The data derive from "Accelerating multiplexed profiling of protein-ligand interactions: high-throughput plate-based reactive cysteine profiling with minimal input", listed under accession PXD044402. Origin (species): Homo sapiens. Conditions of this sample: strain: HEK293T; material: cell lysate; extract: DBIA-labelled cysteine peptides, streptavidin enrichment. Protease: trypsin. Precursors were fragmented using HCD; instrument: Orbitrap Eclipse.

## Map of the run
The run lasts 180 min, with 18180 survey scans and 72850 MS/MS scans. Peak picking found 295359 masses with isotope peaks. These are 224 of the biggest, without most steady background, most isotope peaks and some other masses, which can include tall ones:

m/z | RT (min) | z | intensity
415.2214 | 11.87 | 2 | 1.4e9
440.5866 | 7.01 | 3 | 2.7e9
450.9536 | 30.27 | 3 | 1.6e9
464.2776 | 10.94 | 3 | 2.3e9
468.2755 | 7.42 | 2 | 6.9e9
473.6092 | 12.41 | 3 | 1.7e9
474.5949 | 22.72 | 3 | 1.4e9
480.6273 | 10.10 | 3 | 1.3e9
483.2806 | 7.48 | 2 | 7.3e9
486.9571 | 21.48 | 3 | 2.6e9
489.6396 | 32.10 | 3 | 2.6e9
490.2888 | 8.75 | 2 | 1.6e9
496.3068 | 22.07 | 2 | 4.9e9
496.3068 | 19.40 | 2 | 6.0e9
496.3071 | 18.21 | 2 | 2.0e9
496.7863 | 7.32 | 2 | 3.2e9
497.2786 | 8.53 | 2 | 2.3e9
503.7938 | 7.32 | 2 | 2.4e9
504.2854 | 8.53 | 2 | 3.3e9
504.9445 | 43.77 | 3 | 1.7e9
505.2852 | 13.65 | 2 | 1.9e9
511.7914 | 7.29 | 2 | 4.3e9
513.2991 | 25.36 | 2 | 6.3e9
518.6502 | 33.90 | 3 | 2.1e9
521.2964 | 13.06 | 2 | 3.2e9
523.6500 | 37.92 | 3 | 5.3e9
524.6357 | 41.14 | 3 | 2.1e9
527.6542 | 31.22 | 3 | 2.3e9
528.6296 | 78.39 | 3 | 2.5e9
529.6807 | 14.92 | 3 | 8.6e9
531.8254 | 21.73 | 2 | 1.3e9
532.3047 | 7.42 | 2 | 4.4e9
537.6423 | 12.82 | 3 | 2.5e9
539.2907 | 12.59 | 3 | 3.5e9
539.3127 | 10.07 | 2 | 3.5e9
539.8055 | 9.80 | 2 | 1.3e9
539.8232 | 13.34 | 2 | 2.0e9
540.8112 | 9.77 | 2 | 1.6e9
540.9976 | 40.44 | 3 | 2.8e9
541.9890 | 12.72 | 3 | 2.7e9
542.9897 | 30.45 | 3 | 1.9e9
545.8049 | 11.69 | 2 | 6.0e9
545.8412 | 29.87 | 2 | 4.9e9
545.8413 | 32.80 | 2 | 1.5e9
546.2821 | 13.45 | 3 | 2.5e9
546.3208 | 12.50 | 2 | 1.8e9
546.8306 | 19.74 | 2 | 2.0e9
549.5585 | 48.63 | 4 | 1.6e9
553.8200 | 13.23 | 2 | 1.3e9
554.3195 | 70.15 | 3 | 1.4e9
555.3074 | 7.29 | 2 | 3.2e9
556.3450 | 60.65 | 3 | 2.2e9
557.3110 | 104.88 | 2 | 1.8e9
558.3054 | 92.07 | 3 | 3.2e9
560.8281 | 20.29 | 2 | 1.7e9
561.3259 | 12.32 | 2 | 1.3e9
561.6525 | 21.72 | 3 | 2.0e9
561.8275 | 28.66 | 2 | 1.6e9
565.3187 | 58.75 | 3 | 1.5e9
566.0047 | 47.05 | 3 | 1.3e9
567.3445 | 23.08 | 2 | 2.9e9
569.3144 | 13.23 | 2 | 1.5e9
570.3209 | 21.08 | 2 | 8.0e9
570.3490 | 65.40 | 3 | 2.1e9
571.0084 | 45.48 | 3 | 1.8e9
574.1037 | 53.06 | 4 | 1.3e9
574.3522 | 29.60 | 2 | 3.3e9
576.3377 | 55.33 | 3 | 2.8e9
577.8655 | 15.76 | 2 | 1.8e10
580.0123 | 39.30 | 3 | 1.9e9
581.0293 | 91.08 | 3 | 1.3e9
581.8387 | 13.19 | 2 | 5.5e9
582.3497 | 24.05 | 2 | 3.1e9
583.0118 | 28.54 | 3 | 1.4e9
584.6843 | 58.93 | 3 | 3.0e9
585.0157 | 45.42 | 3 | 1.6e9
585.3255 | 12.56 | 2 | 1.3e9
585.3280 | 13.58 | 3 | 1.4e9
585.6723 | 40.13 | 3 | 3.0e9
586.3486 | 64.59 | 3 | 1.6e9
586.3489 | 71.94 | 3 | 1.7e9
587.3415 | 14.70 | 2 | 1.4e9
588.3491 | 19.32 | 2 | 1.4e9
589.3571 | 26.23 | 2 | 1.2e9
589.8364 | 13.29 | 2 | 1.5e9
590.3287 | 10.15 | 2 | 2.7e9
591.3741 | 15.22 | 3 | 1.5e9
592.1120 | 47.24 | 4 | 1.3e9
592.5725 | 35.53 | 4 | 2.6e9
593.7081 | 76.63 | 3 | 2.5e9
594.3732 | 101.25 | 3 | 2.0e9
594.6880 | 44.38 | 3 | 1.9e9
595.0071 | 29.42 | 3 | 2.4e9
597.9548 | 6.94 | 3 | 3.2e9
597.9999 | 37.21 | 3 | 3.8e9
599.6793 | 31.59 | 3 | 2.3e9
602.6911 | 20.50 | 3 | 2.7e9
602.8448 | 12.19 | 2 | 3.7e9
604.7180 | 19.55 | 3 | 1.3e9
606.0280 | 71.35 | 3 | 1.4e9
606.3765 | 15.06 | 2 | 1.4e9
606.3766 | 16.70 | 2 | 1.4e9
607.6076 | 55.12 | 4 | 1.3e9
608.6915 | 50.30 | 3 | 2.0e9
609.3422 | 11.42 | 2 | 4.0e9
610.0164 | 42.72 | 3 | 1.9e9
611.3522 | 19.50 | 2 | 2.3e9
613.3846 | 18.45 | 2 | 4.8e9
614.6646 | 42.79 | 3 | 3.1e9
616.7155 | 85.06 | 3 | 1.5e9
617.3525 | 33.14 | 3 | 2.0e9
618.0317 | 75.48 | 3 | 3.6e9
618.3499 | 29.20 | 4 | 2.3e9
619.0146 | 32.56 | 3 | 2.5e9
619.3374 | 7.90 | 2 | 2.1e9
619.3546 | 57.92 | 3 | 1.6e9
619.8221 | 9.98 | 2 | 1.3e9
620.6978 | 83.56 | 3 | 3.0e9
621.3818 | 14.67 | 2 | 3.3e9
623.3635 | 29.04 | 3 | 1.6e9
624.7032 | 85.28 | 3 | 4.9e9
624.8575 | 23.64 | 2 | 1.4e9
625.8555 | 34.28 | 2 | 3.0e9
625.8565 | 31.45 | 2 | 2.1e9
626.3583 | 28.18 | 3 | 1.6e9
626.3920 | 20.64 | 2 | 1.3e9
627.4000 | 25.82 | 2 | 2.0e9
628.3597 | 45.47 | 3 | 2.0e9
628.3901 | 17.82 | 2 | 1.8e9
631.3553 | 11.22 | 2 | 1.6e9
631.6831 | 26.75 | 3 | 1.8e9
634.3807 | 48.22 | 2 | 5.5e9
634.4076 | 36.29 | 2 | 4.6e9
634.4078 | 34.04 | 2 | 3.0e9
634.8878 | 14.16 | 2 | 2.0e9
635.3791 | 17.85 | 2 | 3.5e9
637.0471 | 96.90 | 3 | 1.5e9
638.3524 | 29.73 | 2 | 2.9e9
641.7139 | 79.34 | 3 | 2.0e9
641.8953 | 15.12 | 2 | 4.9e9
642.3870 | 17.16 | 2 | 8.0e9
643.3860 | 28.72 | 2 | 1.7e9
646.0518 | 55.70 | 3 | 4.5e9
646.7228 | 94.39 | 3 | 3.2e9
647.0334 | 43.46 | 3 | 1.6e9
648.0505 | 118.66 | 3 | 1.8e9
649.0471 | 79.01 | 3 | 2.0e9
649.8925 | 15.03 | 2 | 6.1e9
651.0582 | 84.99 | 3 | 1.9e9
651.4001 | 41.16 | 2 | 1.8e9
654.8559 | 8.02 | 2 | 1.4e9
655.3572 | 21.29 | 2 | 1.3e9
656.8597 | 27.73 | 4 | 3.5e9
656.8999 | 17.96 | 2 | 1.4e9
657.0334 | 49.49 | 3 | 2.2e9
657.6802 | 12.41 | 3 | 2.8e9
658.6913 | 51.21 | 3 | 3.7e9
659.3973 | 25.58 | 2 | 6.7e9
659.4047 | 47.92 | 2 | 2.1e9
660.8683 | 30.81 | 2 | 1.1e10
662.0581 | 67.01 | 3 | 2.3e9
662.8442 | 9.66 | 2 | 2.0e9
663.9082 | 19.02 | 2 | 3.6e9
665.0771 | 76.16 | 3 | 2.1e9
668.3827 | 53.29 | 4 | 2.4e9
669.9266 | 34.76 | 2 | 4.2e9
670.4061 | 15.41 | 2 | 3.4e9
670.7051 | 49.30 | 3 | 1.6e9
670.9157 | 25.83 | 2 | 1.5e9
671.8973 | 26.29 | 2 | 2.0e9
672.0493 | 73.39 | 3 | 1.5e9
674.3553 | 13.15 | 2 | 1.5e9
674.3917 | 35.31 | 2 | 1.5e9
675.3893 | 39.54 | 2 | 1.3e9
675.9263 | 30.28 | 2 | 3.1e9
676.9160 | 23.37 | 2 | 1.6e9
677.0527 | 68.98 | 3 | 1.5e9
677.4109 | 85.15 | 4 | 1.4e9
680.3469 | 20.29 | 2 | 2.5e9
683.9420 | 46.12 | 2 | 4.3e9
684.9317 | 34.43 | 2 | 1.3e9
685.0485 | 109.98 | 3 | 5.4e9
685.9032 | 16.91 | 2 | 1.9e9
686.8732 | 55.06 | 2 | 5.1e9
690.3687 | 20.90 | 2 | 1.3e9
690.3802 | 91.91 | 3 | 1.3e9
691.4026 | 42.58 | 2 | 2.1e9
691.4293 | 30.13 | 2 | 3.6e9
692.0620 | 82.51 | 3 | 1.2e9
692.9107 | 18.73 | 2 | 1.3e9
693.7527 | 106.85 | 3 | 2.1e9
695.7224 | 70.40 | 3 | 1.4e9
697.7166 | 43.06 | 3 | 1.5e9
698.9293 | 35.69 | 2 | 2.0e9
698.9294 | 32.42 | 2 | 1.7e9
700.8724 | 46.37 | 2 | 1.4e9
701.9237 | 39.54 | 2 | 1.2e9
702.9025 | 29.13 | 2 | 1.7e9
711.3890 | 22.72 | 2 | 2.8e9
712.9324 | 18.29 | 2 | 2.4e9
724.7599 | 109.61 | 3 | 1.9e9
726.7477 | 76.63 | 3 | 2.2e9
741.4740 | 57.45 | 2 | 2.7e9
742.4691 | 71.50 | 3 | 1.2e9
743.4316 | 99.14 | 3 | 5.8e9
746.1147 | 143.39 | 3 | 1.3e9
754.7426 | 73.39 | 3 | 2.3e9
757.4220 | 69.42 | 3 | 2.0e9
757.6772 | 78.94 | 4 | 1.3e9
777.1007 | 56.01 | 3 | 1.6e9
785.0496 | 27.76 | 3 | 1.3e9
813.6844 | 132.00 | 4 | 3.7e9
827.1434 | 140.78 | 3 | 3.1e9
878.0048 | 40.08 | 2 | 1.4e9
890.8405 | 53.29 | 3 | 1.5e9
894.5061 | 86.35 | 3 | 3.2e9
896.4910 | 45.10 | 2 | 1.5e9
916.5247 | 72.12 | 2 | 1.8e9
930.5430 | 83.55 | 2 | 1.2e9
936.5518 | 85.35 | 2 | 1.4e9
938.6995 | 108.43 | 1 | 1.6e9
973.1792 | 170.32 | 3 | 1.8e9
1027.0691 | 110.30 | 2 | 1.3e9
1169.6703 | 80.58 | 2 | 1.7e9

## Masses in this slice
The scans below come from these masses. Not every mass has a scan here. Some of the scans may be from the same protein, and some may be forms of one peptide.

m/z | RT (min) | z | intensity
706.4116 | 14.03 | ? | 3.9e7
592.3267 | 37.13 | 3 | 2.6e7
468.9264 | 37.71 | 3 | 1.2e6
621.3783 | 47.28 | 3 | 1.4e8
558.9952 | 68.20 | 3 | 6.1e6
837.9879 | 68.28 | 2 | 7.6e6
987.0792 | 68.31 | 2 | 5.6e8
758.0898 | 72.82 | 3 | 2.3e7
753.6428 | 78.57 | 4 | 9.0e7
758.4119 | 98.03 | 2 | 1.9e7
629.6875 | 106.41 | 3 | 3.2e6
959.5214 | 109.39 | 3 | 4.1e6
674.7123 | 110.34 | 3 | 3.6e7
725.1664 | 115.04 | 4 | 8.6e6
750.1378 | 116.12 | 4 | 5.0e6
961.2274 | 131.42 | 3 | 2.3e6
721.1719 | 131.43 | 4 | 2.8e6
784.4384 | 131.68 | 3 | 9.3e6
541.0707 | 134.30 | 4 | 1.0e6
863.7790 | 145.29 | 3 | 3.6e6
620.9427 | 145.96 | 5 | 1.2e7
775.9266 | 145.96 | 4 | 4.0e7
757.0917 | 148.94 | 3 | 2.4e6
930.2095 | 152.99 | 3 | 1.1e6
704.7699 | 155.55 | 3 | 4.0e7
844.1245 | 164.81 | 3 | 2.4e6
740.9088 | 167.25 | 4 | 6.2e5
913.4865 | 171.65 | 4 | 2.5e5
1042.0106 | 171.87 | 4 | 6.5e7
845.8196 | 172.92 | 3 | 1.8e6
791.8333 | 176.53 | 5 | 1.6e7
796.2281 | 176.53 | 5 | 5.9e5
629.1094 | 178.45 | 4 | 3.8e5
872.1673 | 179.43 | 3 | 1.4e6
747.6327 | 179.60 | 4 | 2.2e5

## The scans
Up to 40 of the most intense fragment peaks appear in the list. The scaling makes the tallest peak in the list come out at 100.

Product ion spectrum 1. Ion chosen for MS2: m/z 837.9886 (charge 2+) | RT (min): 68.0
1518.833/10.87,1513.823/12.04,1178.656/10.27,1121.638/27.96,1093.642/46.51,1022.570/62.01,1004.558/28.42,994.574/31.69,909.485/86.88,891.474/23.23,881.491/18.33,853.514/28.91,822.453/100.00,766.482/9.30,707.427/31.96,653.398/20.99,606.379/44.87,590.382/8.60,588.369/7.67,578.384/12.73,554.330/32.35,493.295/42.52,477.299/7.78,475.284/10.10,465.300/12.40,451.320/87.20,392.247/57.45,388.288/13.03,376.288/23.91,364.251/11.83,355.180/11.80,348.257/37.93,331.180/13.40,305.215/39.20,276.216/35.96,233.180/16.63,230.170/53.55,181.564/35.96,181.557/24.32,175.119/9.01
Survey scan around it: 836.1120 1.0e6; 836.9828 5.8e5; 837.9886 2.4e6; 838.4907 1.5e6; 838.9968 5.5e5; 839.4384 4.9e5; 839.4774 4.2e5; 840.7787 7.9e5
Potential peptides:
  (tmtpro)-STLTDSLVCK(tmtpro): 99%
Explained peaks: 305.215 = intact tag, 364.251 = a1, 392.247 = b1, 451.320 = y1, 465.300 = a2, 475.284 = b2-H2O, 493.295 = b2, 554.330 = y2, 578.384 = a3, 588.369 = b3-H2O, 606.379 = b3, 653.398 = y3, 707.427 = b4, 766.482 = y4, 822.453 = b5, 853.514 = y5, 881.491 = a6, 891.474 = b6-H2O, 909.485 = b6, 994.574 = a7, 1004.558 = b7-H2O, 1022.570 = b7, 1093.642 = a8, 1121.638 = b8

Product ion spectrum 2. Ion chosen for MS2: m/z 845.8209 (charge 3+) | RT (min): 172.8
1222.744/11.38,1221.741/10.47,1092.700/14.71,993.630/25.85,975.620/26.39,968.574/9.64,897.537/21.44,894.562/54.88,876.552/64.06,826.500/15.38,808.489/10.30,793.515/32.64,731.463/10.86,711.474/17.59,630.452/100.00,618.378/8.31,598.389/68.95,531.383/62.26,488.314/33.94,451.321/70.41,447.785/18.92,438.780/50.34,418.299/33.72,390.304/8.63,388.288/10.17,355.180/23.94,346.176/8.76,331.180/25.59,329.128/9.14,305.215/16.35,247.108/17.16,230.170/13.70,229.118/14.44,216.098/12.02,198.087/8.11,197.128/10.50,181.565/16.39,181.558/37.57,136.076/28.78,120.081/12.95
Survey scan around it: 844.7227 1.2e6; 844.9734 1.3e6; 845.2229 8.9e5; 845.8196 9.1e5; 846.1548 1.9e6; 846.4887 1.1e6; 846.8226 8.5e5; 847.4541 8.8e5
Potential peptides:
  (tmtpro)-LIVYTVVEMNTAADIFK(tmtpro): 99%
Explained peaks: 120.081 = imm F, 136.076 = imm Y, 198.087 = int NT-H2O, 216.098 = int NT, 229.118 = int VE, 305.215 = intact tag, 390.304 = a1, 418.299 = b1, 451.321 = y1, 531.383 = b2, 598.389 = y2, 630.452 = b3, 711.474 = y3, 793.515 = b4, 808.489 = y4-H2O, 826.500 = y4, 876.552 = b5-H2O, 894.562 = b5, 897.537 = y5, 968.574 = y6, 975.620 = b6-H2O, 993.630 = b6, 1092.700 = b7, 1221.741 = b8, 1222.744 = b8 13C

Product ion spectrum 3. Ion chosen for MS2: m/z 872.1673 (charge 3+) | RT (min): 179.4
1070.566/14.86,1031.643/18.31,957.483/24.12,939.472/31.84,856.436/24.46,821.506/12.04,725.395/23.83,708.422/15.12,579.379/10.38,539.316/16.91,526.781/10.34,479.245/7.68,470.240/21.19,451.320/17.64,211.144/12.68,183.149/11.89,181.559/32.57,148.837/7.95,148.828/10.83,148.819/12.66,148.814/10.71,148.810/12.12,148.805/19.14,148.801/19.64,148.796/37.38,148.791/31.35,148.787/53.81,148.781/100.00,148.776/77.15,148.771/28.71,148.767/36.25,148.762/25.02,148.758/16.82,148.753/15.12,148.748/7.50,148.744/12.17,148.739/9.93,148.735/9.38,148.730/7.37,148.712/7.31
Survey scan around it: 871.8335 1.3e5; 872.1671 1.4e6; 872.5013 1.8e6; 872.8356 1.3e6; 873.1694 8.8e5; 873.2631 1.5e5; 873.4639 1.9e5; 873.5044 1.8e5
Potential peptides:
  (tmtpro)-SFWMTLLTDALPLLEQK(tmtpro): 99%
Explained peaks: 451.320 = y1, 539.316 = b2, 579.379 = y2, 708.422 = y3, 725.395 = b3, 821.506 = y4, 856.436 = b4, 939.472 = b5-H2O, 957.483 = b5, 1031.643 = y6, 1070.566 = b6

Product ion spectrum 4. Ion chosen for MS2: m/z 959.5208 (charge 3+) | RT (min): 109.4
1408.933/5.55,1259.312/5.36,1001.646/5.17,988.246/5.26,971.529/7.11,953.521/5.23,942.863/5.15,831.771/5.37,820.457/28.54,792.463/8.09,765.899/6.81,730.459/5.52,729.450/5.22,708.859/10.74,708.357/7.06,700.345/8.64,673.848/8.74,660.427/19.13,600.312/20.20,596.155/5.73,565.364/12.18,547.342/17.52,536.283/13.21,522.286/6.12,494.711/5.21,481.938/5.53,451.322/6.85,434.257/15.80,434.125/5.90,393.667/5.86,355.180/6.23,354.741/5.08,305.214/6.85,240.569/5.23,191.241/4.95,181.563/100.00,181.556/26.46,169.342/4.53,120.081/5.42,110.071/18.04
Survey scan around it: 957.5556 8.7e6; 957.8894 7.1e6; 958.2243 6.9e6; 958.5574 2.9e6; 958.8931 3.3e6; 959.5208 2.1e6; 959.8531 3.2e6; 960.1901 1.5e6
Potential peptides:
  (tmtpro)-ELIC(cam)HNQFSLFLVGSGGFGGK(tmtpro) with an M+1 precursor: 99%
Explained peaks: 110.071 = imm H, 120.081 = imm F, 305.214 = intact tag, 434.257 = b1, 451.322 = y1, 536.283 = b6++, 547.342 = b2, 565.364 = y3, 600.312 = b7++, 660.427 = b3, 673.848 = b8++, 708.357 = b9-H2O++, 708.859 = b9-H2O++ 13C, 792.463 = a4, 820.457 = b4, 953.521 = b13++

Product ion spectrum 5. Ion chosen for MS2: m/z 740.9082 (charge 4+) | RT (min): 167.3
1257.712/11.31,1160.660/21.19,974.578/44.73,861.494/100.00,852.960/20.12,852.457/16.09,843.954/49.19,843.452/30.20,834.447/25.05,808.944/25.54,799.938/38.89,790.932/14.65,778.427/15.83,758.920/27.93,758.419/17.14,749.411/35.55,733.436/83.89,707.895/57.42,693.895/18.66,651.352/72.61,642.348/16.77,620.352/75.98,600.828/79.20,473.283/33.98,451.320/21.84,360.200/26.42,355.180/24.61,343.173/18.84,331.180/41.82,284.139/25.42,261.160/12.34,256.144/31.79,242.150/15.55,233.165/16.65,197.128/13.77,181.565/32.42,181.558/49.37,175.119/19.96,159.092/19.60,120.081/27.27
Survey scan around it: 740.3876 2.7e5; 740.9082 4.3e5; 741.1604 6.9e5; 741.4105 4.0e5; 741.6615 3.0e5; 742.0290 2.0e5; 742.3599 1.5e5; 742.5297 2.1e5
Potential peptides:
  (tmtpro)-WRPPPFDTLTTSPWLQLFINAR: 99%
Explained peaks: 120.081 = imm F, 159.092 = imm W, 175.119 = y1, 233.165 = int LF-CO, 242.150 = int LQ, 256.144 = int PW-CO, 261.160 = int LF, 284.139 = int PW, 343.173 = y3-NH3, 360.200 = y3, 473.283 = y4, 600.828 = b7++, 620.352 = y5, 642.348 = b8-H2O++, 651.352 = b8++, 707.895 = b9++, 733.436 = y6, 749.411 = b10-H2O++, 758.419 = b10++, 758.920 = b10++ 13C, 799.938 = b11-H2O++, 808.944 = b11++, 843.452 = b12-H2O++, 843.954 = b12-H2O++ 13C, 852.457 = b12++, 852.960 = b12++ 13C, 861.494 = y7, 974.578 = y8, 1160.660 = y9, 1257.712 = y10

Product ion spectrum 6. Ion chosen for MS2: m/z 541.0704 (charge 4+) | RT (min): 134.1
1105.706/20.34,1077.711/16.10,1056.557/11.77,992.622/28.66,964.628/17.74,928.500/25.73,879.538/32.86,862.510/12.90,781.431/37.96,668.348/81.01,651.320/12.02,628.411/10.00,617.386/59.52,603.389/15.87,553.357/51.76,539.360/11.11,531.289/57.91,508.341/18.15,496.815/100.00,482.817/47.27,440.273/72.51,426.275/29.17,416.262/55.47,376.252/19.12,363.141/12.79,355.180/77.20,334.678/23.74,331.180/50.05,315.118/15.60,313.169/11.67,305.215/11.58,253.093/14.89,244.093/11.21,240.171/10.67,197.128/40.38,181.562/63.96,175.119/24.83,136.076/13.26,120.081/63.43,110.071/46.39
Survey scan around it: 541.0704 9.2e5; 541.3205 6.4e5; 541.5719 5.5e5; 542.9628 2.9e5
Potential peptides:
  (tmtpro)-RLAYAIIQFLHDQLR: 99%
Explained peaks: 110.071 = imm H, 120.081 = imm F, 136.076 = imm Y, 175.119 = y1, 244.093 = int DQ, 253.093 = int HD, 305.215 = intact tag, 334.678 = y5++, 416.262 = y3, 440.273 = b5++, 496.815 = b6++, 531.289 = y4, 553.357 = b7++, 617.386 = b8++, 628.411 = b3-NH3, 651.320 = y5-NH3, 668.348 = y5, 781.431 = y6, 862.510 = b5-NH3, 879.538 = b5, 928.500 = y7, 964.628 = a6, 992.622 = b6, 1056.557 = y8, 1077.711 = a7, 1105.706 = b7

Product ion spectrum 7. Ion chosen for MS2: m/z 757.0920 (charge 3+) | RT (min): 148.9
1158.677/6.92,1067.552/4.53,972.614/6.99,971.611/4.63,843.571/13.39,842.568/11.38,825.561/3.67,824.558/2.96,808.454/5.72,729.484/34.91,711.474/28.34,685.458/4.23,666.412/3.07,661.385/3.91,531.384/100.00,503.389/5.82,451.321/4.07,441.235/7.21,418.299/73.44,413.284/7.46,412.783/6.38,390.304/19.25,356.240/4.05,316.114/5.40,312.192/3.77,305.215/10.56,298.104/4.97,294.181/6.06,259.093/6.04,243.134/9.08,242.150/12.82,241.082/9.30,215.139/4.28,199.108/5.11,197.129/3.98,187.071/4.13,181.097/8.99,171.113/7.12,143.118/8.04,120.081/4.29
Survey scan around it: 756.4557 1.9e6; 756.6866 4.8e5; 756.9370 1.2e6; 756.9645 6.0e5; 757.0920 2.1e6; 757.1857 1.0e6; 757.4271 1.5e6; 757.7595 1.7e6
Potential peptides:
  (tmtpro)-LNEFMAGFYIITNK(tmtpro): 90%
Explained peaks: 120.081 = imm F, 305.215 = intact tag, 390.304 = a1, 418.299 = b1, 451.321 = y1, 661.385 = b3, 666.412 = y3, 808.454 = b4, 1067.552 = b7

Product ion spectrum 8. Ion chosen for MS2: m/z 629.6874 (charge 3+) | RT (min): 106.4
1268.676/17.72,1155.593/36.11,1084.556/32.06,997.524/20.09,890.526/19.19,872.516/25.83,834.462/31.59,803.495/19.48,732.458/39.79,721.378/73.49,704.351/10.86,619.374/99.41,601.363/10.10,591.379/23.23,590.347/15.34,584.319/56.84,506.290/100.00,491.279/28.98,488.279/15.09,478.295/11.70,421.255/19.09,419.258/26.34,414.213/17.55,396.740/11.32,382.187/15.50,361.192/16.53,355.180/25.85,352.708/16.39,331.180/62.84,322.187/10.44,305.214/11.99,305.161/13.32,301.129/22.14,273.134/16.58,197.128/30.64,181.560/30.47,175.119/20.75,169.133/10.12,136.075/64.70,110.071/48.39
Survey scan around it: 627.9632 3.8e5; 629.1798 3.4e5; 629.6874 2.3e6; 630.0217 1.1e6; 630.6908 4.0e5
Potential peptides:
  (tmtpro)-NSLLASYIHYVFR: 99%
Explained peaks: 110.071 = imm H, 136.075 = imm Y, 175.119 = y1, 273.134 = int HY-CO, 301.129 = int HY, 305.161 = y2-NH3, 305.214 = intact tag, 322.187 = y2, 361.192 = y5++, 414.213 = int YIH, 419.258 = b1, 421.255 = y3, 478.295 = a2, 488.279 = b2-H2O, 506.290 = b2, 584.319 = y4, 591.379 = a3, 601.363 = b3-H2O, 619.374 = b3, 704.351 = y5-NH3, 721.378 = y5, 732.458 = b4, 803.495 = b5, 834.462 = y6, 872.516 = b6-H2O, 890.526 = b6, 997.524 = y7, 1084.556 = y8, 1155.593 = y9, 1268.676 = y10

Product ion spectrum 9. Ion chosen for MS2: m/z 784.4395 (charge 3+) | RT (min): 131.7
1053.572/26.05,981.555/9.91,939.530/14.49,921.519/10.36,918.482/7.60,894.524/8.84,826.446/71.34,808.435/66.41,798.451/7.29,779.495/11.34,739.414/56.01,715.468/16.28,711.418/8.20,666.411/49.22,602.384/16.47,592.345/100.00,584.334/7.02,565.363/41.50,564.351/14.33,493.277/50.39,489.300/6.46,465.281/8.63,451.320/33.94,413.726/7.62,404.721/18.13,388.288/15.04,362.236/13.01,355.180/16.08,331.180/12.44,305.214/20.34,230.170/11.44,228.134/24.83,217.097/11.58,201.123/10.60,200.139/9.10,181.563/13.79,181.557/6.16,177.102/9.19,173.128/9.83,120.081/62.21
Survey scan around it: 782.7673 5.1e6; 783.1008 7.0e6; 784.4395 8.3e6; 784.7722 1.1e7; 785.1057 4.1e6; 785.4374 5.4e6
Potential peptides:
  (tmtpro)-GMVFSINLGFSDLTNK(tmtpro): 99%
Explained peaks: 120.081 = imm F, 173.128 = int SI-CO, 200.139 = int IN-CO, 201.123 = int SI, 228.134 = int IN, 305.214 = intact tag, 362.236 = b1, 451.320 = y1, 465.281 = a2, 493.277 = b2, 564.351 = a3, 565.363 = y2, 592.345 = b3, 666.411 = y3, 711.418 = a4, 739.414 = b4, 779.495 = y4, 798.451 = a5, 808.435 = b5-H2O, 826.446 = b5, 894.524 = y5, 921.519 = b6-H2O, 939.530 = b6, 981.555 = y6, 1053.572 = b7

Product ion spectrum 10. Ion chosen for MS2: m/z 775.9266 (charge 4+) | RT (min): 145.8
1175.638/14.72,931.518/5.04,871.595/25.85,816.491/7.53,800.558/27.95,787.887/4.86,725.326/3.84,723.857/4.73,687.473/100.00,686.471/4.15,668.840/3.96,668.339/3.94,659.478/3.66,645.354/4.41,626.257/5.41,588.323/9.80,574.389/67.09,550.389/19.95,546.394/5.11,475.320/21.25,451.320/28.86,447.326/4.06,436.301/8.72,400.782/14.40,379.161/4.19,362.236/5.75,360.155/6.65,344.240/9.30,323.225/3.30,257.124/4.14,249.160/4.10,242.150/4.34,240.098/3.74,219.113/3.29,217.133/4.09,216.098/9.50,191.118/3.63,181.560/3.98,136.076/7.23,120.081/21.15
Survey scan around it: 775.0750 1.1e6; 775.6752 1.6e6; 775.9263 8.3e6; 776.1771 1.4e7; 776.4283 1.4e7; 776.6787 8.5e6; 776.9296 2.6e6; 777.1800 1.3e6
Potential peptides:
  (tmtpro)-GLVLIAFSQYLQQC(cam)PFDEHVK(tmtpro): 99%
Explained peaks: 120.081 = imm F, 136.076 = imm Y, 191.118 = int AF-CO, 216.098 = int SQ, 219.113 = int AF, 242.150 = int LQ, 257.124 = int QQ, 360.155 = int PFD, 362.236 = b1, 379.161 = int SQY, 447.326 = a2, 451.320 = y1, 475.320 = b2, 546.394 = a3, 550.389 = y2, 574.389 = b3, 588.323 = y7++, 626.257 = int PFDEH, 659.478 = a4, 668.339 = y8++, 668.840 = y8++ 13C, 687.473 = b4, 723.857 = y9-NH3++, 725.326 = int PFDEHV, 787.887 = y10-NH3++, 800.558 = b5, 816.491 = y4, 871.595 = b6, 931.518 = y5, 1175.638 = y7

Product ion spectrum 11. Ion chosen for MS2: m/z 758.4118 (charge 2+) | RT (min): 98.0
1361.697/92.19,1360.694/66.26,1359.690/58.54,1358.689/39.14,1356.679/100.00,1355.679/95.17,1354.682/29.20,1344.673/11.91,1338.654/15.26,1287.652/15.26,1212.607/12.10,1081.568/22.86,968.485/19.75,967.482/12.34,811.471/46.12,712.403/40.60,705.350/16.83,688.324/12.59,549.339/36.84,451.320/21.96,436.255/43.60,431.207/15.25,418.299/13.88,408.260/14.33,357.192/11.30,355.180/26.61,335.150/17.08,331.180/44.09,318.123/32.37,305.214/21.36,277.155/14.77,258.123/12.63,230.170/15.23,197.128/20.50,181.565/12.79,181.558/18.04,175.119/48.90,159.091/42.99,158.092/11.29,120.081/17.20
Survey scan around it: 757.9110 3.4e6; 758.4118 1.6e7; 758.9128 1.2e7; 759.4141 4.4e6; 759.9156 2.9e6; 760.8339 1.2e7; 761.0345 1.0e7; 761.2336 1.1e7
Potential peptides:
  (tmtpro)-MLYVWALC(cam)R: 99%
Explained peaks: 158.092 = y1-NH3, 159.091 = imm W, 175.119 = y1, 305.214 = intact tag, 318.123 = y2-NH3, 335.150 = y2, 357.192 = int VWA, 408.260 = a1, 431.207 = y3-NH3, 436.255 = b1, 549.339 = b2, 688.324 = y5-NH3, 705.350 = y5, 712.403 = b3, 811.471 = b4, 967.482 = y7

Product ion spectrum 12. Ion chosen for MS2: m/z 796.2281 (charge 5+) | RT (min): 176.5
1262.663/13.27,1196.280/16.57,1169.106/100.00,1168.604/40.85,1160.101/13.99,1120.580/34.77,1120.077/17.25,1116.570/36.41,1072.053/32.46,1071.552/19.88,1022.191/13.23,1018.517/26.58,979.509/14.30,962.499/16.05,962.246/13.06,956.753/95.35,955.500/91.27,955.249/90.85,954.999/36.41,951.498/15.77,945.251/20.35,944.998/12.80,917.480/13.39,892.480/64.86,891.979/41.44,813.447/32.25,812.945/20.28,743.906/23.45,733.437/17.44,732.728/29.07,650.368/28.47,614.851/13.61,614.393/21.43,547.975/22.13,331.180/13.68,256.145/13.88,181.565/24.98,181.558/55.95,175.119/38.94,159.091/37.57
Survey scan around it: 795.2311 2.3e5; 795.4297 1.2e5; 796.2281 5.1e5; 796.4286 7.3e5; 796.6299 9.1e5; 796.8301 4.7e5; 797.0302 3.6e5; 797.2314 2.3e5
Potential peptides:
  (tmtpro)-AVRPWQWAWRPPPFDTLTTSPWLQLFINAR and a sodium ion in place of a proton (+21.982 Da), position not fixed by the fragments: 40%
  something else: 60%
Explained peaks: 159.091 = imm W, 175.119 = y1, 547.975 = b10+++, 614.393 = b3-NH3, 614.851 = b7++, 650.368 = b8++, 733.437 = y6, 812.945 = b10-NH3++, 813.447 = b10-NH3++ 13C, 1071.552 = y18++, 1072.053 = y18++ 13C, 1120.077 = y19++, 1120.580 = y19++ 13C, 1160.101 = y20-NH3++, 1168.604 = y20++, 1169.106 = y20++ 13C

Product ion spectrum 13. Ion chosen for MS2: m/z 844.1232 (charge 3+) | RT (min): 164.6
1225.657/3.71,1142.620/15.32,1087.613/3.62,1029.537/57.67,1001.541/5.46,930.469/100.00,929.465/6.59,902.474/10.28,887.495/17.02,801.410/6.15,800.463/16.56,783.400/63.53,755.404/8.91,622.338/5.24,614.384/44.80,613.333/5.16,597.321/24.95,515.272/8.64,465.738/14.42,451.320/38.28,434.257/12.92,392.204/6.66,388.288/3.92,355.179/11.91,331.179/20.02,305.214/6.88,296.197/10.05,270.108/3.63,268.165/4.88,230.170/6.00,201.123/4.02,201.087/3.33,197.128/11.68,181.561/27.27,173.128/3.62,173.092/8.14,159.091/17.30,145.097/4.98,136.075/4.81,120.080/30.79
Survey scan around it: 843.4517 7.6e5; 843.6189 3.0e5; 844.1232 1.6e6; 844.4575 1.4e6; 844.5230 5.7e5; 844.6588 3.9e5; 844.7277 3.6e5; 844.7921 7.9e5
Potential peptides:
  (tmtpro)-EYWFVLTAESLSWYK(tmtpro): 99%
Explained peaks: 120.080 = imm F, 136.075 = imm Y, 145.097 = int TA-CO, 159.091 = imm W, 173.092 = int TA, 173.128 = int SL-CO, 201.087 = int AE, 201.123 = int SL, 305.214 = intact tag, 434.257 = b1, 451.320 = y1, 597.321 = b2, 614.384 = y2, 755.404 = a3, 783.400 = b3, 800.463 = y3, 887.495 = y4, 902.474 = a4, 930.469 = b4, 1001.541 = a5, 1029.537 = b5, 1087.613 = y6, 1142.620 = b6, 1225.657 = b7-H2O

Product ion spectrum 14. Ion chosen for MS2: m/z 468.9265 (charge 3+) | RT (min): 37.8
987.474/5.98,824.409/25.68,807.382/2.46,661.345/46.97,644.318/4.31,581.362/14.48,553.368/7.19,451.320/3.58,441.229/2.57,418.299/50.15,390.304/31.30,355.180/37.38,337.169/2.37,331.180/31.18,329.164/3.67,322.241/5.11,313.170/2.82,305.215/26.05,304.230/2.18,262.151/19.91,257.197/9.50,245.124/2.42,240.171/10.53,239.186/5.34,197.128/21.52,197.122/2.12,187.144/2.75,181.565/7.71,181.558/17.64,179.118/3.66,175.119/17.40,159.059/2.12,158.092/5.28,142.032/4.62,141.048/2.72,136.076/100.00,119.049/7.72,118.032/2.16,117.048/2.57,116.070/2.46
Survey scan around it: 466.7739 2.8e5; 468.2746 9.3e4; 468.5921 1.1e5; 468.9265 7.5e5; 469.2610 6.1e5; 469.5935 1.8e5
Potential peptides:
  (tmtpro)-IYYGMNALR: 95%
Explained peaks: 136.076 = imm Y, 158.092 = y1-NH3, 175.119 = y1, 305.215 = intact tag, 331.180 = y6++, 390.304 = a1, 418.299 = b1, 553.368 = a2, 581.362 = b2, 644.318 = y6-NH3, 661.345 = y6, 807.382 = y7-NH3, 824.409 = y7, 987.474 = y8

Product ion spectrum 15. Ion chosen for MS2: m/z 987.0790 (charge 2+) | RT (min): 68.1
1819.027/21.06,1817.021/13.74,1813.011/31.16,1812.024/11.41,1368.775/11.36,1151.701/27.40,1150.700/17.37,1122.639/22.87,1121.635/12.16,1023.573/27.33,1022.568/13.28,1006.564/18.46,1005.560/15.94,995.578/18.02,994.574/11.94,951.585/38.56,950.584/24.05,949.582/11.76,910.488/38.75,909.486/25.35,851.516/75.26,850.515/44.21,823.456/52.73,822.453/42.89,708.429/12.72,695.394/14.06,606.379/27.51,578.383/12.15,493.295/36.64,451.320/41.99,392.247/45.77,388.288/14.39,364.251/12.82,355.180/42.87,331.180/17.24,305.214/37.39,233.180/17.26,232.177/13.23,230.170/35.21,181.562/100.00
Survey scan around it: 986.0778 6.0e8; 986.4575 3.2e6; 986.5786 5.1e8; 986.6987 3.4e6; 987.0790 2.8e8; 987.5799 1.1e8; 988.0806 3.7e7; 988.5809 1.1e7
Relative to scan 1, this peptide measures about 298.18 Da heavier. Recurring here: scan 1's b1, b2, b3, b5, b6, b7 and b8.
Potential peptides:
  (tmtpro)-STLTDSLVC(cam)K(tmtpro)AGI: 90%
Explained peaks: 305.214 = intact tag, 364.251 = a1, 392.247 = b1, 493.295 = b2, 578.383 = a3, 606.379 = b3, 822.453 = b5, 909.486 = b6, 994.574 = a7, 1022.568 = b7, 1121.635 = b8

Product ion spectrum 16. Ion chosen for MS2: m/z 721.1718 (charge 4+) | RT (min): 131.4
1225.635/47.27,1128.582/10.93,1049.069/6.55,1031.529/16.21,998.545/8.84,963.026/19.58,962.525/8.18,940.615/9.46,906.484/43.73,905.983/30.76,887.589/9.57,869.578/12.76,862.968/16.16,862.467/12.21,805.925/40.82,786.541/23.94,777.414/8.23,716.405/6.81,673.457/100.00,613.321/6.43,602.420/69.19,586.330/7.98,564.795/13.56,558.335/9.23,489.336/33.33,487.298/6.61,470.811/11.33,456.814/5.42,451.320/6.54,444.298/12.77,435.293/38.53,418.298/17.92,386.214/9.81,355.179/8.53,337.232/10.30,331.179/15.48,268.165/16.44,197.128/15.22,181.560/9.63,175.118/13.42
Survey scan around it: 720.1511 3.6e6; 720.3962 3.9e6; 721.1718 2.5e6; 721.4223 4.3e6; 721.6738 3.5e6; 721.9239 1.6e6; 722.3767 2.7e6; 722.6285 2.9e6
Potential peptides:
  (tmtpro)-IALALTAISLGTARPPPSMSAAGLAAR: 99%
Explained peaks: 175.118 = y1, 386.214 = int GTAR, 418.298 = b1, 487.298 = y5, 489.336 = b2, 558.335 = y6, 564.795 = y12++, 602.420 = b3, 613.321 = y13++, 673.457 = b4, 716.405 = y8, 777.414 = y16++, 786.541 = b5, 805.925 = y17++, 862.467 = y18++, 862.968 = y18++ 13C, 869.578 = b6-H2O, 887.589 = b6, 905.983 = y19++, 906.484 = y19++ 13C, 940.615 = b7-H2O, 962.525 = y20++, 1031.529 = y11, 1128.582 = y12, 1225.635 = y13

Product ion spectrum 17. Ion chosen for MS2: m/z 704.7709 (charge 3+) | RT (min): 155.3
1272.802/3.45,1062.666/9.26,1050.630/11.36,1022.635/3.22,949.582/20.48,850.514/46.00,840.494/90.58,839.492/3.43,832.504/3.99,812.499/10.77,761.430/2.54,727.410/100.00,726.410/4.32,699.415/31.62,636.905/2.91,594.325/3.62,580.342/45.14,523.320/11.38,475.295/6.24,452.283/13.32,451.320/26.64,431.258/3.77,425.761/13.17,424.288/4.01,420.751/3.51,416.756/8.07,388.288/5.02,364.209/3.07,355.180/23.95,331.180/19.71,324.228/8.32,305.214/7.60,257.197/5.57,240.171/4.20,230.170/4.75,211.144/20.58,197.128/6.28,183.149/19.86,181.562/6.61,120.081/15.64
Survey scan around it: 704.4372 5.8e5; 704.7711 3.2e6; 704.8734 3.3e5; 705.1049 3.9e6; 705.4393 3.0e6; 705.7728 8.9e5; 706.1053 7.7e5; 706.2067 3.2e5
Potential peptides: unidentified

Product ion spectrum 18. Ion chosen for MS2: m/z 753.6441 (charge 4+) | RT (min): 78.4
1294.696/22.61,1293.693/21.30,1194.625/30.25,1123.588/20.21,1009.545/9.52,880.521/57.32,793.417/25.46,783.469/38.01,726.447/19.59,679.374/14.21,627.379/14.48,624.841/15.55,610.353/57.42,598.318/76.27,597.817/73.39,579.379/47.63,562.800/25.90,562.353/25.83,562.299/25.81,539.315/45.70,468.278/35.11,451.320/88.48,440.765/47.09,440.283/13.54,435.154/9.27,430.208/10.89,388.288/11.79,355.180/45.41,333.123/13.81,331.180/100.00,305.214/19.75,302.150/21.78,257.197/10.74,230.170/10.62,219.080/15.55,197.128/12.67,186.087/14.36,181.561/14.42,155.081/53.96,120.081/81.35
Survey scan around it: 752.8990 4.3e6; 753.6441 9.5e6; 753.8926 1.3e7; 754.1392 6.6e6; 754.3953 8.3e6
Potential peptides:
  (tmtpro)-VRYAAC(cam)NAVGQMATDFAPGFQK(tmtpro) with an M+1 precursor: 50%
  (tmtpro)-VRYAAC(cam)N(deam)AVGQMATDFAPGFQK(tmtpro): 10%
  something else: 40%
A deamidated peptide is hard to tell from a heavier isotope of the unmodified one.
Explained peaks (top candidate): 120.081 = imm F, 302.150 = int PGF, 305.214 = intact tag, 430.208 = int PGFQ, 440.765 = y5++, 451.320 = y1, 562.353 = y2-NH3, 579.379 = y2, 726.447 = y3, 783.469 = y4, 880.521 = y5

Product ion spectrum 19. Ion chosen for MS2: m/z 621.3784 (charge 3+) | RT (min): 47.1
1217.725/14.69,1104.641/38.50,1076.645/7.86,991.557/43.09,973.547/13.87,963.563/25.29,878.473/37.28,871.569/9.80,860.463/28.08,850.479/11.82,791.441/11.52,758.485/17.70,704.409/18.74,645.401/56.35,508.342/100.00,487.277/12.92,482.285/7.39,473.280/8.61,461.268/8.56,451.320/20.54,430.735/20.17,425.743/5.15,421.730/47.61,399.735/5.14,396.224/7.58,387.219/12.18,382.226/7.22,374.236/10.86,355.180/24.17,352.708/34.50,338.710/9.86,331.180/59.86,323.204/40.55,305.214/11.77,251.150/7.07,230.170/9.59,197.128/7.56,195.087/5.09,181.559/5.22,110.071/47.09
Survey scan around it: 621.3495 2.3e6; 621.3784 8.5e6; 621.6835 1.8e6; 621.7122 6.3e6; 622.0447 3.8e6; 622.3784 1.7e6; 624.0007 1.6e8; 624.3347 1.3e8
Potential peptides: unidentified

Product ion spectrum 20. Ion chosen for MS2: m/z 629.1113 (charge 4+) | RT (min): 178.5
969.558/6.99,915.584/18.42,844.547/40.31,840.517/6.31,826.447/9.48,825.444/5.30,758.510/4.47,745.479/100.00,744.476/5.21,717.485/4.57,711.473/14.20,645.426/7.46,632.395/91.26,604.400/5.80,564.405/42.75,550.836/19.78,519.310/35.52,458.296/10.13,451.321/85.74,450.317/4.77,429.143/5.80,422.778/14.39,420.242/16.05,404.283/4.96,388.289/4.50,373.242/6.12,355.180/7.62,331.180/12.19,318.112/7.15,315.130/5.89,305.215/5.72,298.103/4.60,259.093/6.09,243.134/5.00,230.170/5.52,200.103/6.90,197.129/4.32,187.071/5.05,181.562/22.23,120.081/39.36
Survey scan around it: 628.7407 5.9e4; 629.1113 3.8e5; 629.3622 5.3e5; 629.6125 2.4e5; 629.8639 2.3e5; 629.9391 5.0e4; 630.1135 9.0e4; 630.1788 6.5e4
Potential peptides:
  (tmtpro)-DVLLVAQGEMALEEFLK(tmtpro): 99%
Explained peaks: 120.081 = imm F, 187.071 = int GE, 200.103 = int AQ, 243.134 = int LE, 259.093 = int EE, 305.215 = intact tag, 315.130 = int QGE, 318.112 = int GEM, 420.242 = b1, 451.321 = y1, 519.310 = b2, 564.405 = y2, 604.400 = a3, 632.395 = b3, 711.473 = y3, 717.485 = a4, 745.479 = b4, 826.447 = y12-H2O++, 840.517 = y4, 844.547 = b5, 915.584 = b6, 969.558 = y5

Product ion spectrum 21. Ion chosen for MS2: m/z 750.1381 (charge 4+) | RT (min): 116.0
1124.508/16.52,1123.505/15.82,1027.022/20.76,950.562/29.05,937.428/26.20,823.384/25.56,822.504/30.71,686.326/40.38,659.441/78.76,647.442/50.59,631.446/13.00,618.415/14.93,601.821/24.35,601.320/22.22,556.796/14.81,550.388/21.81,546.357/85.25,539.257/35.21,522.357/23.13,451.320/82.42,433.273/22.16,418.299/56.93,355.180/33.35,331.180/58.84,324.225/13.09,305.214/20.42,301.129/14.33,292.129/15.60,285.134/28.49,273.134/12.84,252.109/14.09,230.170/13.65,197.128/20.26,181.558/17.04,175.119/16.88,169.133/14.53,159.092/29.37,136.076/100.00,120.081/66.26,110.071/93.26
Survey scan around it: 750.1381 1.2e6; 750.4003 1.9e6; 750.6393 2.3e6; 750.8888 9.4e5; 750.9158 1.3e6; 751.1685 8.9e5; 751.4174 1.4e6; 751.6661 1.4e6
Potential peptides:
  (tmtpro)-LQLYQLFHYLNHWNHFGSGYR: 99%
Explained peaks: 110.071 = imm H, 120.081 = imm F, 136.076 = imm Y, 159.092 = imm W, 175.119 = y1, 252.109 = int NH, 273.134 = int HY-CO, 285.134 = int FH, 292.129 = int YQ, 301.129 = int HY, 305.214 = intact tag, 418.299 = b1, 539.257 = y5, 546.357 = b2, 631.446 = a3, 659.441 = b3, 686.326 = y6, 822.504 = b4, 823.384 = y7, 937.428 = y8, 950.562 = b5, 1123.505 = y9, 1124.508 = y9 13C

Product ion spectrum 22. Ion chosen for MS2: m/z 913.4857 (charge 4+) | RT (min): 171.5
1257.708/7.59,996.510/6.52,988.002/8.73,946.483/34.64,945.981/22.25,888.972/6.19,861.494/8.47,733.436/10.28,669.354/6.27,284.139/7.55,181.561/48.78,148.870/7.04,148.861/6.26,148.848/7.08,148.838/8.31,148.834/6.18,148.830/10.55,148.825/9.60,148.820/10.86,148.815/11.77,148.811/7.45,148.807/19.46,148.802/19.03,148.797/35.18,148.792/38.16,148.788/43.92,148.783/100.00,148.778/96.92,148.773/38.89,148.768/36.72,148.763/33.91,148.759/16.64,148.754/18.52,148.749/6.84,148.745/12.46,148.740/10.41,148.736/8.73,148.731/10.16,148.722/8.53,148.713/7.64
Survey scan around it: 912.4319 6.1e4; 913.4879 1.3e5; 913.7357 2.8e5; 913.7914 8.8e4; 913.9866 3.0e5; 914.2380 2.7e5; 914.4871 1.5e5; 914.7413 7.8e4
Relative to scan 5, this peptide measures about 690.31 Da heavier. Shared peaks include scan 5's y6, y7 and y10. Moved by the same mass, divided by the ion's charge: that scan's b7++ to 945.981 (b15++ here), b8++ to 996.510 (b16++ here).
Potential peptides:
  AVRPWQWAWRPPPFDTLTTSPWLQLFINAR: 60%
  something else: 40%
Explained peaks: 669.354 = b10++, 733.436 = y6, 861.494 = y7, 945.981 = b15++, 946.483 = b15++ 13C, 996.510 = b16++, 1257.708 = y10

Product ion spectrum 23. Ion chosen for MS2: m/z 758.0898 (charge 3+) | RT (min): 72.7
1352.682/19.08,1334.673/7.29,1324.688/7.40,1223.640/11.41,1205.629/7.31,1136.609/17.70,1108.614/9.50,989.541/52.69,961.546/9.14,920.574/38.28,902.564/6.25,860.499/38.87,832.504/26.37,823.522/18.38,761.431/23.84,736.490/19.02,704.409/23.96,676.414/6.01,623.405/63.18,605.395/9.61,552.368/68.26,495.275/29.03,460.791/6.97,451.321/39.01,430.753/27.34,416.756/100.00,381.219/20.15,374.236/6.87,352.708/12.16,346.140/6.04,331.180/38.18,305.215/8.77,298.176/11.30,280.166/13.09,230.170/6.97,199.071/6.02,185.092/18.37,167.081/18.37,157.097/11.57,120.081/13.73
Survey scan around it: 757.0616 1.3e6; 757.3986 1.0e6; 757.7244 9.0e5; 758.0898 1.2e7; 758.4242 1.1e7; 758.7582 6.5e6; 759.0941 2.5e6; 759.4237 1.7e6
Potential peptides:
  (tmtpro)-GWAAAVTFHPRAGAELRR with an M+2 precursor: 60%
  something else: 40%
Explained peaks: 120.081 = imm F, 305.215 = intact tag, 761.431 = b5, 832.504 = a6, 860.499 = b6, 961.546 = b7, 1108.614 = b8, 1324.688 = b10-H2O

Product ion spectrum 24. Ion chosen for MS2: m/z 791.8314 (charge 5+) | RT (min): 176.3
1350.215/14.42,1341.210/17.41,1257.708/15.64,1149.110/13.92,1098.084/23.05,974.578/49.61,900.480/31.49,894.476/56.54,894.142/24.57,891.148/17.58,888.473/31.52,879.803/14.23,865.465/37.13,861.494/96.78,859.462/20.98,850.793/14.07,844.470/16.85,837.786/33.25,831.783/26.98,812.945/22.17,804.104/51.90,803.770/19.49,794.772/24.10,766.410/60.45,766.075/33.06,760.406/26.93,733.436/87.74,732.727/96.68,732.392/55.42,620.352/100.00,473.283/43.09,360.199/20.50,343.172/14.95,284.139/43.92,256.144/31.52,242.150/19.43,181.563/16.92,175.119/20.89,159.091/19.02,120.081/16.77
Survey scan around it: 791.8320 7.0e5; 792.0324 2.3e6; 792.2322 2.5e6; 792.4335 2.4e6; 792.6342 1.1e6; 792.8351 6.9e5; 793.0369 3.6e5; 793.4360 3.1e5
Relative to scan 5, this peptide measures about 994.52 Da heavier. Shared peaks include that scan's y1, y3, y4, y5, y6, y7, y8 and y10. Shifted by that mass, divided by the ion's charge: that scan's b7++ to 1098.084 (b15++ here).
Potential peptides:
  (tmtpro)-AVRPWQWAWRPPPFDTLTTSPWLQLFINAR: 90%
Explained peaks: 120.081 = imm F, 159.091 = imm W, 175.119 = y1, 242.150 = int LQ, 256.144 = int PW-CO, 284.139 = int PW, 343.172 = y3-NH3, 360.199 = y3, 473.283 = y4, 620.352 = y5, 732.392 = b15+++, 732.727 = b15+++ 13C, 733.436 = y6, 766.075 = b16+++, 766.410 = b16+++ 13C, 803.770 = b17+++, 804.104 = b17+++ 13C, 812.945 = b10-NH3++, 844.470 = y7-NH3, 861.494 = y7, 974.578 = y8, 1098.084 = b15++, 1149.110 = y20-NH3++, 1257.708 = y10, 1341.210 = b20-NH3++

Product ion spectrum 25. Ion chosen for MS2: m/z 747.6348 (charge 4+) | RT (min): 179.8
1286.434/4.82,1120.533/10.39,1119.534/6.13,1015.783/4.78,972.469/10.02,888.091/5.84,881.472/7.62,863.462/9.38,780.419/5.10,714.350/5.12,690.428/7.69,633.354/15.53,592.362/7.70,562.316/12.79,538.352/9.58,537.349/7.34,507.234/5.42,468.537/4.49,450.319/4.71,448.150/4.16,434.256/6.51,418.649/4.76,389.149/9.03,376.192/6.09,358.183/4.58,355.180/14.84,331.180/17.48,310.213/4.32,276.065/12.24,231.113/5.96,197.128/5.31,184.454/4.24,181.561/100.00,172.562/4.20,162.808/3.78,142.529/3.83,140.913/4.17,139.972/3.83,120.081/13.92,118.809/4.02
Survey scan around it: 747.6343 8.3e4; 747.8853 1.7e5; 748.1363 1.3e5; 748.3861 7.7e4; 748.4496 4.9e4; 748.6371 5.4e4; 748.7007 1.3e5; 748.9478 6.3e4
Potential peptides:
  (tmtpro)-EQAFTILC(cam)DILM(ox)IFSHQIMSGGR: 90%
Explained peaks: 120.081 = imm F, 358.183 = y4-H2O, 376.192 = y4, 389.149 = int LC(cam)D, 434.256 = b1, 507.234 = y5, 562.316 = b2, 633.354 = b3, 780.419 = b4, 863.462 = b5-H2O, 881.472 = b5, 972.469 = y9, 1119.534 = y10

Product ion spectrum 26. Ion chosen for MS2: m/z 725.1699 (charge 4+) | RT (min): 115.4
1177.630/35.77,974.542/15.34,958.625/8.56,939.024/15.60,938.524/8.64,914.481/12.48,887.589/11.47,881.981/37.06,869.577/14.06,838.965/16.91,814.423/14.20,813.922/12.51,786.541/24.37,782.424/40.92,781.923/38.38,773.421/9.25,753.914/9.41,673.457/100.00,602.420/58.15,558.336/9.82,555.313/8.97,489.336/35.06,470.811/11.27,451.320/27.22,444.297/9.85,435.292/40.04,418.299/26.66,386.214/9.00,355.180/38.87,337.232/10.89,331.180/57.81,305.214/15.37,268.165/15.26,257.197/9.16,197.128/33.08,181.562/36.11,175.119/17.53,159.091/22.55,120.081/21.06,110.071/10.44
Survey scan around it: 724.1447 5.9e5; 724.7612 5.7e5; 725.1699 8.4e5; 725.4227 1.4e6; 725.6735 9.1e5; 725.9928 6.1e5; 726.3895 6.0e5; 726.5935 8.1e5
Compared with scan 16, this peptide measures about 15.99 Da heavier. Recurring here: scan 16's b1, b2, b3, b4, b5, b6, y1 and y6. Shifted by that mass, divided by the ion's charge: that scan's y17++ to 813.922.
Potential peptides:
  (tmtpro)-IALALTAISLGTARPPPSM(ox)SAAGLAAR: 90%
Explained peaks: 175.119 = y1, 305.214 = intact tag, 386.214 = int GTAR, 418.299 = b1, 489.336 = b2, 558.336 = y6, 602.420 = b3, 673.457 = b4, 781.923 = y17-CH4SO++, 782.424 = y17-CH4SO++ 13C, 786.541 = b5, 813.922 = y17++, 814.423 = y17++ 13C, 869.577 = b6-H2O, 887.589 = b6, 958.625 = b7, 1177.630 = y13-CH4SO

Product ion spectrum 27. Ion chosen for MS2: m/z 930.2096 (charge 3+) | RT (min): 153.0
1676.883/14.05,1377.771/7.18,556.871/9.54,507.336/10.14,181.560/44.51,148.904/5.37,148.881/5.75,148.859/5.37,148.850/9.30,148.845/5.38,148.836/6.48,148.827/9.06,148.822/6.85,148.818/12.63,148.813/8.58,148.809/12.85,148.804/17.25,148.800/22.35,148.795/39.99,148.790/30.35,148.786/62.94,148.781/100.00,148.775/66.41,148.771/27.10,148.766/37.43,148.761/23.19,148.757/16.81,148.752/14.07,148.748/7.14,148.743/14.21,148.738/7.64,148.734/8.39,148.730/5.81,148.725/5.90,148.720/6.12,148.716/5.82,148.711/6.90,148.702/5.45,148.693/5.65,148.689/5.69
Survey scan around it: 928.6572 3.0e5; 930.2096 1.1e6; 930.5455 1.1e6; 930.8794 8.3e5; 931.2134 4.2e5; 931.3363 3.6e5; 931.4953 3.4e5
Potential peptides:
  (tmtpro)-K(tmtpro)YLVPSDITVAQFMWIIR: 60%
  something else: 40%
Explained peaks: 507.336 = b3++, 556.871 = b4++, 1377.771 = y11, 1676.883 = y14

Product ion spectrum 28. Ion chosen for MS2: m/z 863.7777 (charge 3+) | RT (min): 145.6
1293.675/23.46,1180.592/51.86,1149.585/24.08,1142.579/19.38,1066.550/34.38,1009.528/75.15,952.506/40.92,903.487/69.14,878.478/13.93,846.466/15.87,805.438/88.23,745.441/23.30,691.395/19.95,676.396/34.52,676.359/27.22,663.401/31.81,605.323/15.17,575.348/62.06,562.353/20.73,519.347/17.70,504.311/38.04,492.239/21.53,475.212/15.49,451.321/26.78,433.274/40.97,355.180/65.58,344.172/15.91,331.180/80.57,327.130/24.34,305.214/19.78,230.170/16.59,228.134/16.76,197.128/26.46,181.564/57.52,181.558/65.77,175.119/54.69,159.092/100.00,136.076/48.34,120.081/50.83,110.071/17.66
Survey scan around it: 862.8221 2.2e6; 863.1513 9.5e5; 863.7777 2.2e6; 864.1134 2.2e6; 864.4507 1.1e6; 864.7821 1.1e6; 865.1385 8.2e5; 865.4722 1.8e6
Potential peptides:
  (tmtpro)-QAATEFGWTLNYGGIALMWR: 99%
Explained peaks: 120.081 = imm F, 136.076 = imm Y, 159.092 = imm W, 175.119 = y1, 228.134 = int LN, 305.214 = intact tag, 344.172 = y2-NH3, 433.274 = b1, 475.212 = y3-NH3, 492.239 = y3, 504.311 = b2, 575.348 = b3, 605.323 = y4, 676.359 = y5, 676.396 = b4, 805.438 = b5, 846.466 = y7, 903.487 = y8, 952.506 = b6, 1009.528 = b7, 1066.550 = y9, 1180.592 = y10, 1293.675 = y11

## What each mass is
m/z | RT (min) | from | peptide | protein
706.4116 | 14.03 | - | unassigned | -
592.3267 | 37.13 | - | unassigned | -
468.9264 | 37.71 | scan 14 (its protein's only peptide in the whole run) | (tmtpro)-IYYGMNALR | TTF1 (rests on one peptide)
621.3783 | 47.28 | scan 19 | unassigned | -
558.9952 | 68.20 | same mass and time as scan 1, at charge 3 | (tmtpro)-STLTDSLVCK(tmtpro) | EEF2
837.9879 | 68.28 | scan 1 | (tmtpro)-STLTDSLVCK(tmtpro) | EEF2
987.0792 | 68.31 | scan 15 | (tmtpro)-STLTDSLVC(cam)K(tmtpro)AGI | EEF2
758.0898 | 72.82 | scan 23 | (tmtpro)-GWAAAVTFHPRAGAELRR with an M+2 precursor (uncertain) | PFAS, if the peptide is right
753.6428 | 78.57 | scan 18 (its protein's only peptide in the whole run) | (tmtpro)-VRYAAC(cam)NAVGQMATDFAPGFQK(tmtpro) with an M+1 precursor (only a guess) | IPO5, if the peptide is right (rests on one peptide)
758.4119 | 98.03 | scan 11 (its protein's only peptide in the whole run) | (tmtpro)-MLYVWALC(cam)R | TIMM44 (rests on one peptide)
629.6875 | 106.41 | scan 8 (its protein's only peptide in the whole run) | (tmtpro)-NSLLASYIHYVFR | DOCK7 (rests on one peptide)
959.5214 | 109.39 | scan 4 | (tmtpro)-ELIC(cam)HNQFSLFLVGSGGFGGK(tmtpro) with an M+1 precursor | HSD17B4
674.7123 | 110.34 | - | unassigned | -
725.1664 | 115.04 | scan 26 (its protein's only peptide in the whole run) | (tmtpro)-IALALTAISLGTARPPPSM(ox)SAAGLAAR | SRRM2 (rests on one peptide)
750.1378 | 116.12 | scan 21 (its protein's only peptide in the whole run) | (tmtpro)-LQLYQLFHYLNHWNHFGSGYR | FN3KRP (rests on one peptide)
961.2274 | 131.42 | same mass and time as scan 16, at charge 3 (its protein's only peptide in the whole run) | (tmtpro)-IALALTAISLGTARPPPSMSAAGLAAR | SRRM2 (rests on one peptide)
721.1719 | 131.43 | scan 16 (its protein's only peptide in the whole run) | (tmtpro)-IALALTAISLGTARPPPSMSAAGLAAR | SRRM2 (rests on one peptide)
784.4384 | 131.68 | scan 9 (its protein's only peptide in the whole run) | (tmtpro)-GMVFSINLGFSDLTNK(tmtpro) | SUPT16H (rests on one peptide)
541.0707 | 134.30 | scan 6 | (tmtpro)-RLAYAIIQFLHDQLR | SGTA
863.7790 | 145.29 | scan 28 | (tmtpro)-QAATEFGWTLNYGGIALMWR | PGD
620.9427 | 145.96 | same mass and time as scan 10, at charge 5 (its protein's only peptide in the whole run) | (tmtpro)-GLVLIAFSQYLQQC(cam)PFDEHVK(tmtpro) | ALB of Bos taurus, a contaminant (rests on one peptide)
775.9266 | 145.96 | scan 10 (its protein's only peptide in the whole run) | (tmtpro)-GLVLIAFSQYLQQC(cam)PFDEHVK(tmtpro) | ALB of Bos taurus, a contaminant (rests on one peptide)
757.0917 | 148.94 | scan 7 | (tmtpro)-LNEFMAGFYIITNK(tmtpro) | SMC4
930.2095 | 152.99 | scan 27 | (tmtpro)-K(tmtpro)YLVPSDITVAQFMWIIR (uncertain) | GABARAPL2, if the peptide is right
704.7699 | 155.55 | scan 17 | unassigned | -
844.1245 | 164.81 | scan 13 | (tmtpro)-EYWFVLTAESLSWYK(tmtpro) | DNM2
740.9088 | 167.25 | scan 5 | (tmtpro)-WRPPPFDTLTTSPWLQLFINAR | PFAS
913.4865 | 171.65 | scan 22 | AVRPWQWAWRPPPFDTLTTSPWLQLFINAR (uncertain) | PFAS, if the peptide is right
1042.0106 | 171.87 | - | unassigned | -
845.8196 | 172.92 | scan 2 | (tmtpro)-LIVYTVVEMNTAADIFK(tmtpro) | STAG2
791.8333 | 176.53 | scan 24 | (tmtpro)-AVRPWQWAWRPPPFDTLTTSPWLQLFINAR | PFAS
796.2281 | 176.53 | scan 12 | (tmtpro)-AVRPWQWAWRPPPFDTLTTSPWLQLFINAR with a sodium ion in place of a proton (+21.982 Da) (unlocalised) (only a guess) | PFAS, if the peptide is right
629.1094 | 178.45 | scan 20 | (tmtpro)-DVLLVAQGEMALEEFLK(tmtpro) | DYNC1H1
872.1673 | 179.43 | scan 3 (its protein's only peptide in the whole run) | (tmtpro)-SFWMTLLTDALPLLEQK(tmtpro) | NUP85 (rests on one peptide)
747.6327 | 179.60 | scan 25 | (tmtpro)-EQAFTILC(cam)DILM(ox)IFSHQIMSGGR | STAG2

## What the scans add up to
- Scans 1 and 15: 2 peptides of Elongation factor 2 (EEF2, P13639). These scans cover residues 33-45 of its 858 residues.
- Scans 2 and 25: 2 peptides of Cohesin subunit SA-2 (STAG2, Q8N3U4). These scans cover residues 785-807 and 871-887 of its 1231 residues.
- Scans 5 and 24: 2 peptides of Phosphoribosylformylglycinamidine synthase (PFAS, O15067). These scans cover residues 1301-1330 of its 1338 residues. Scans 12, 22 and 23 may belong here too.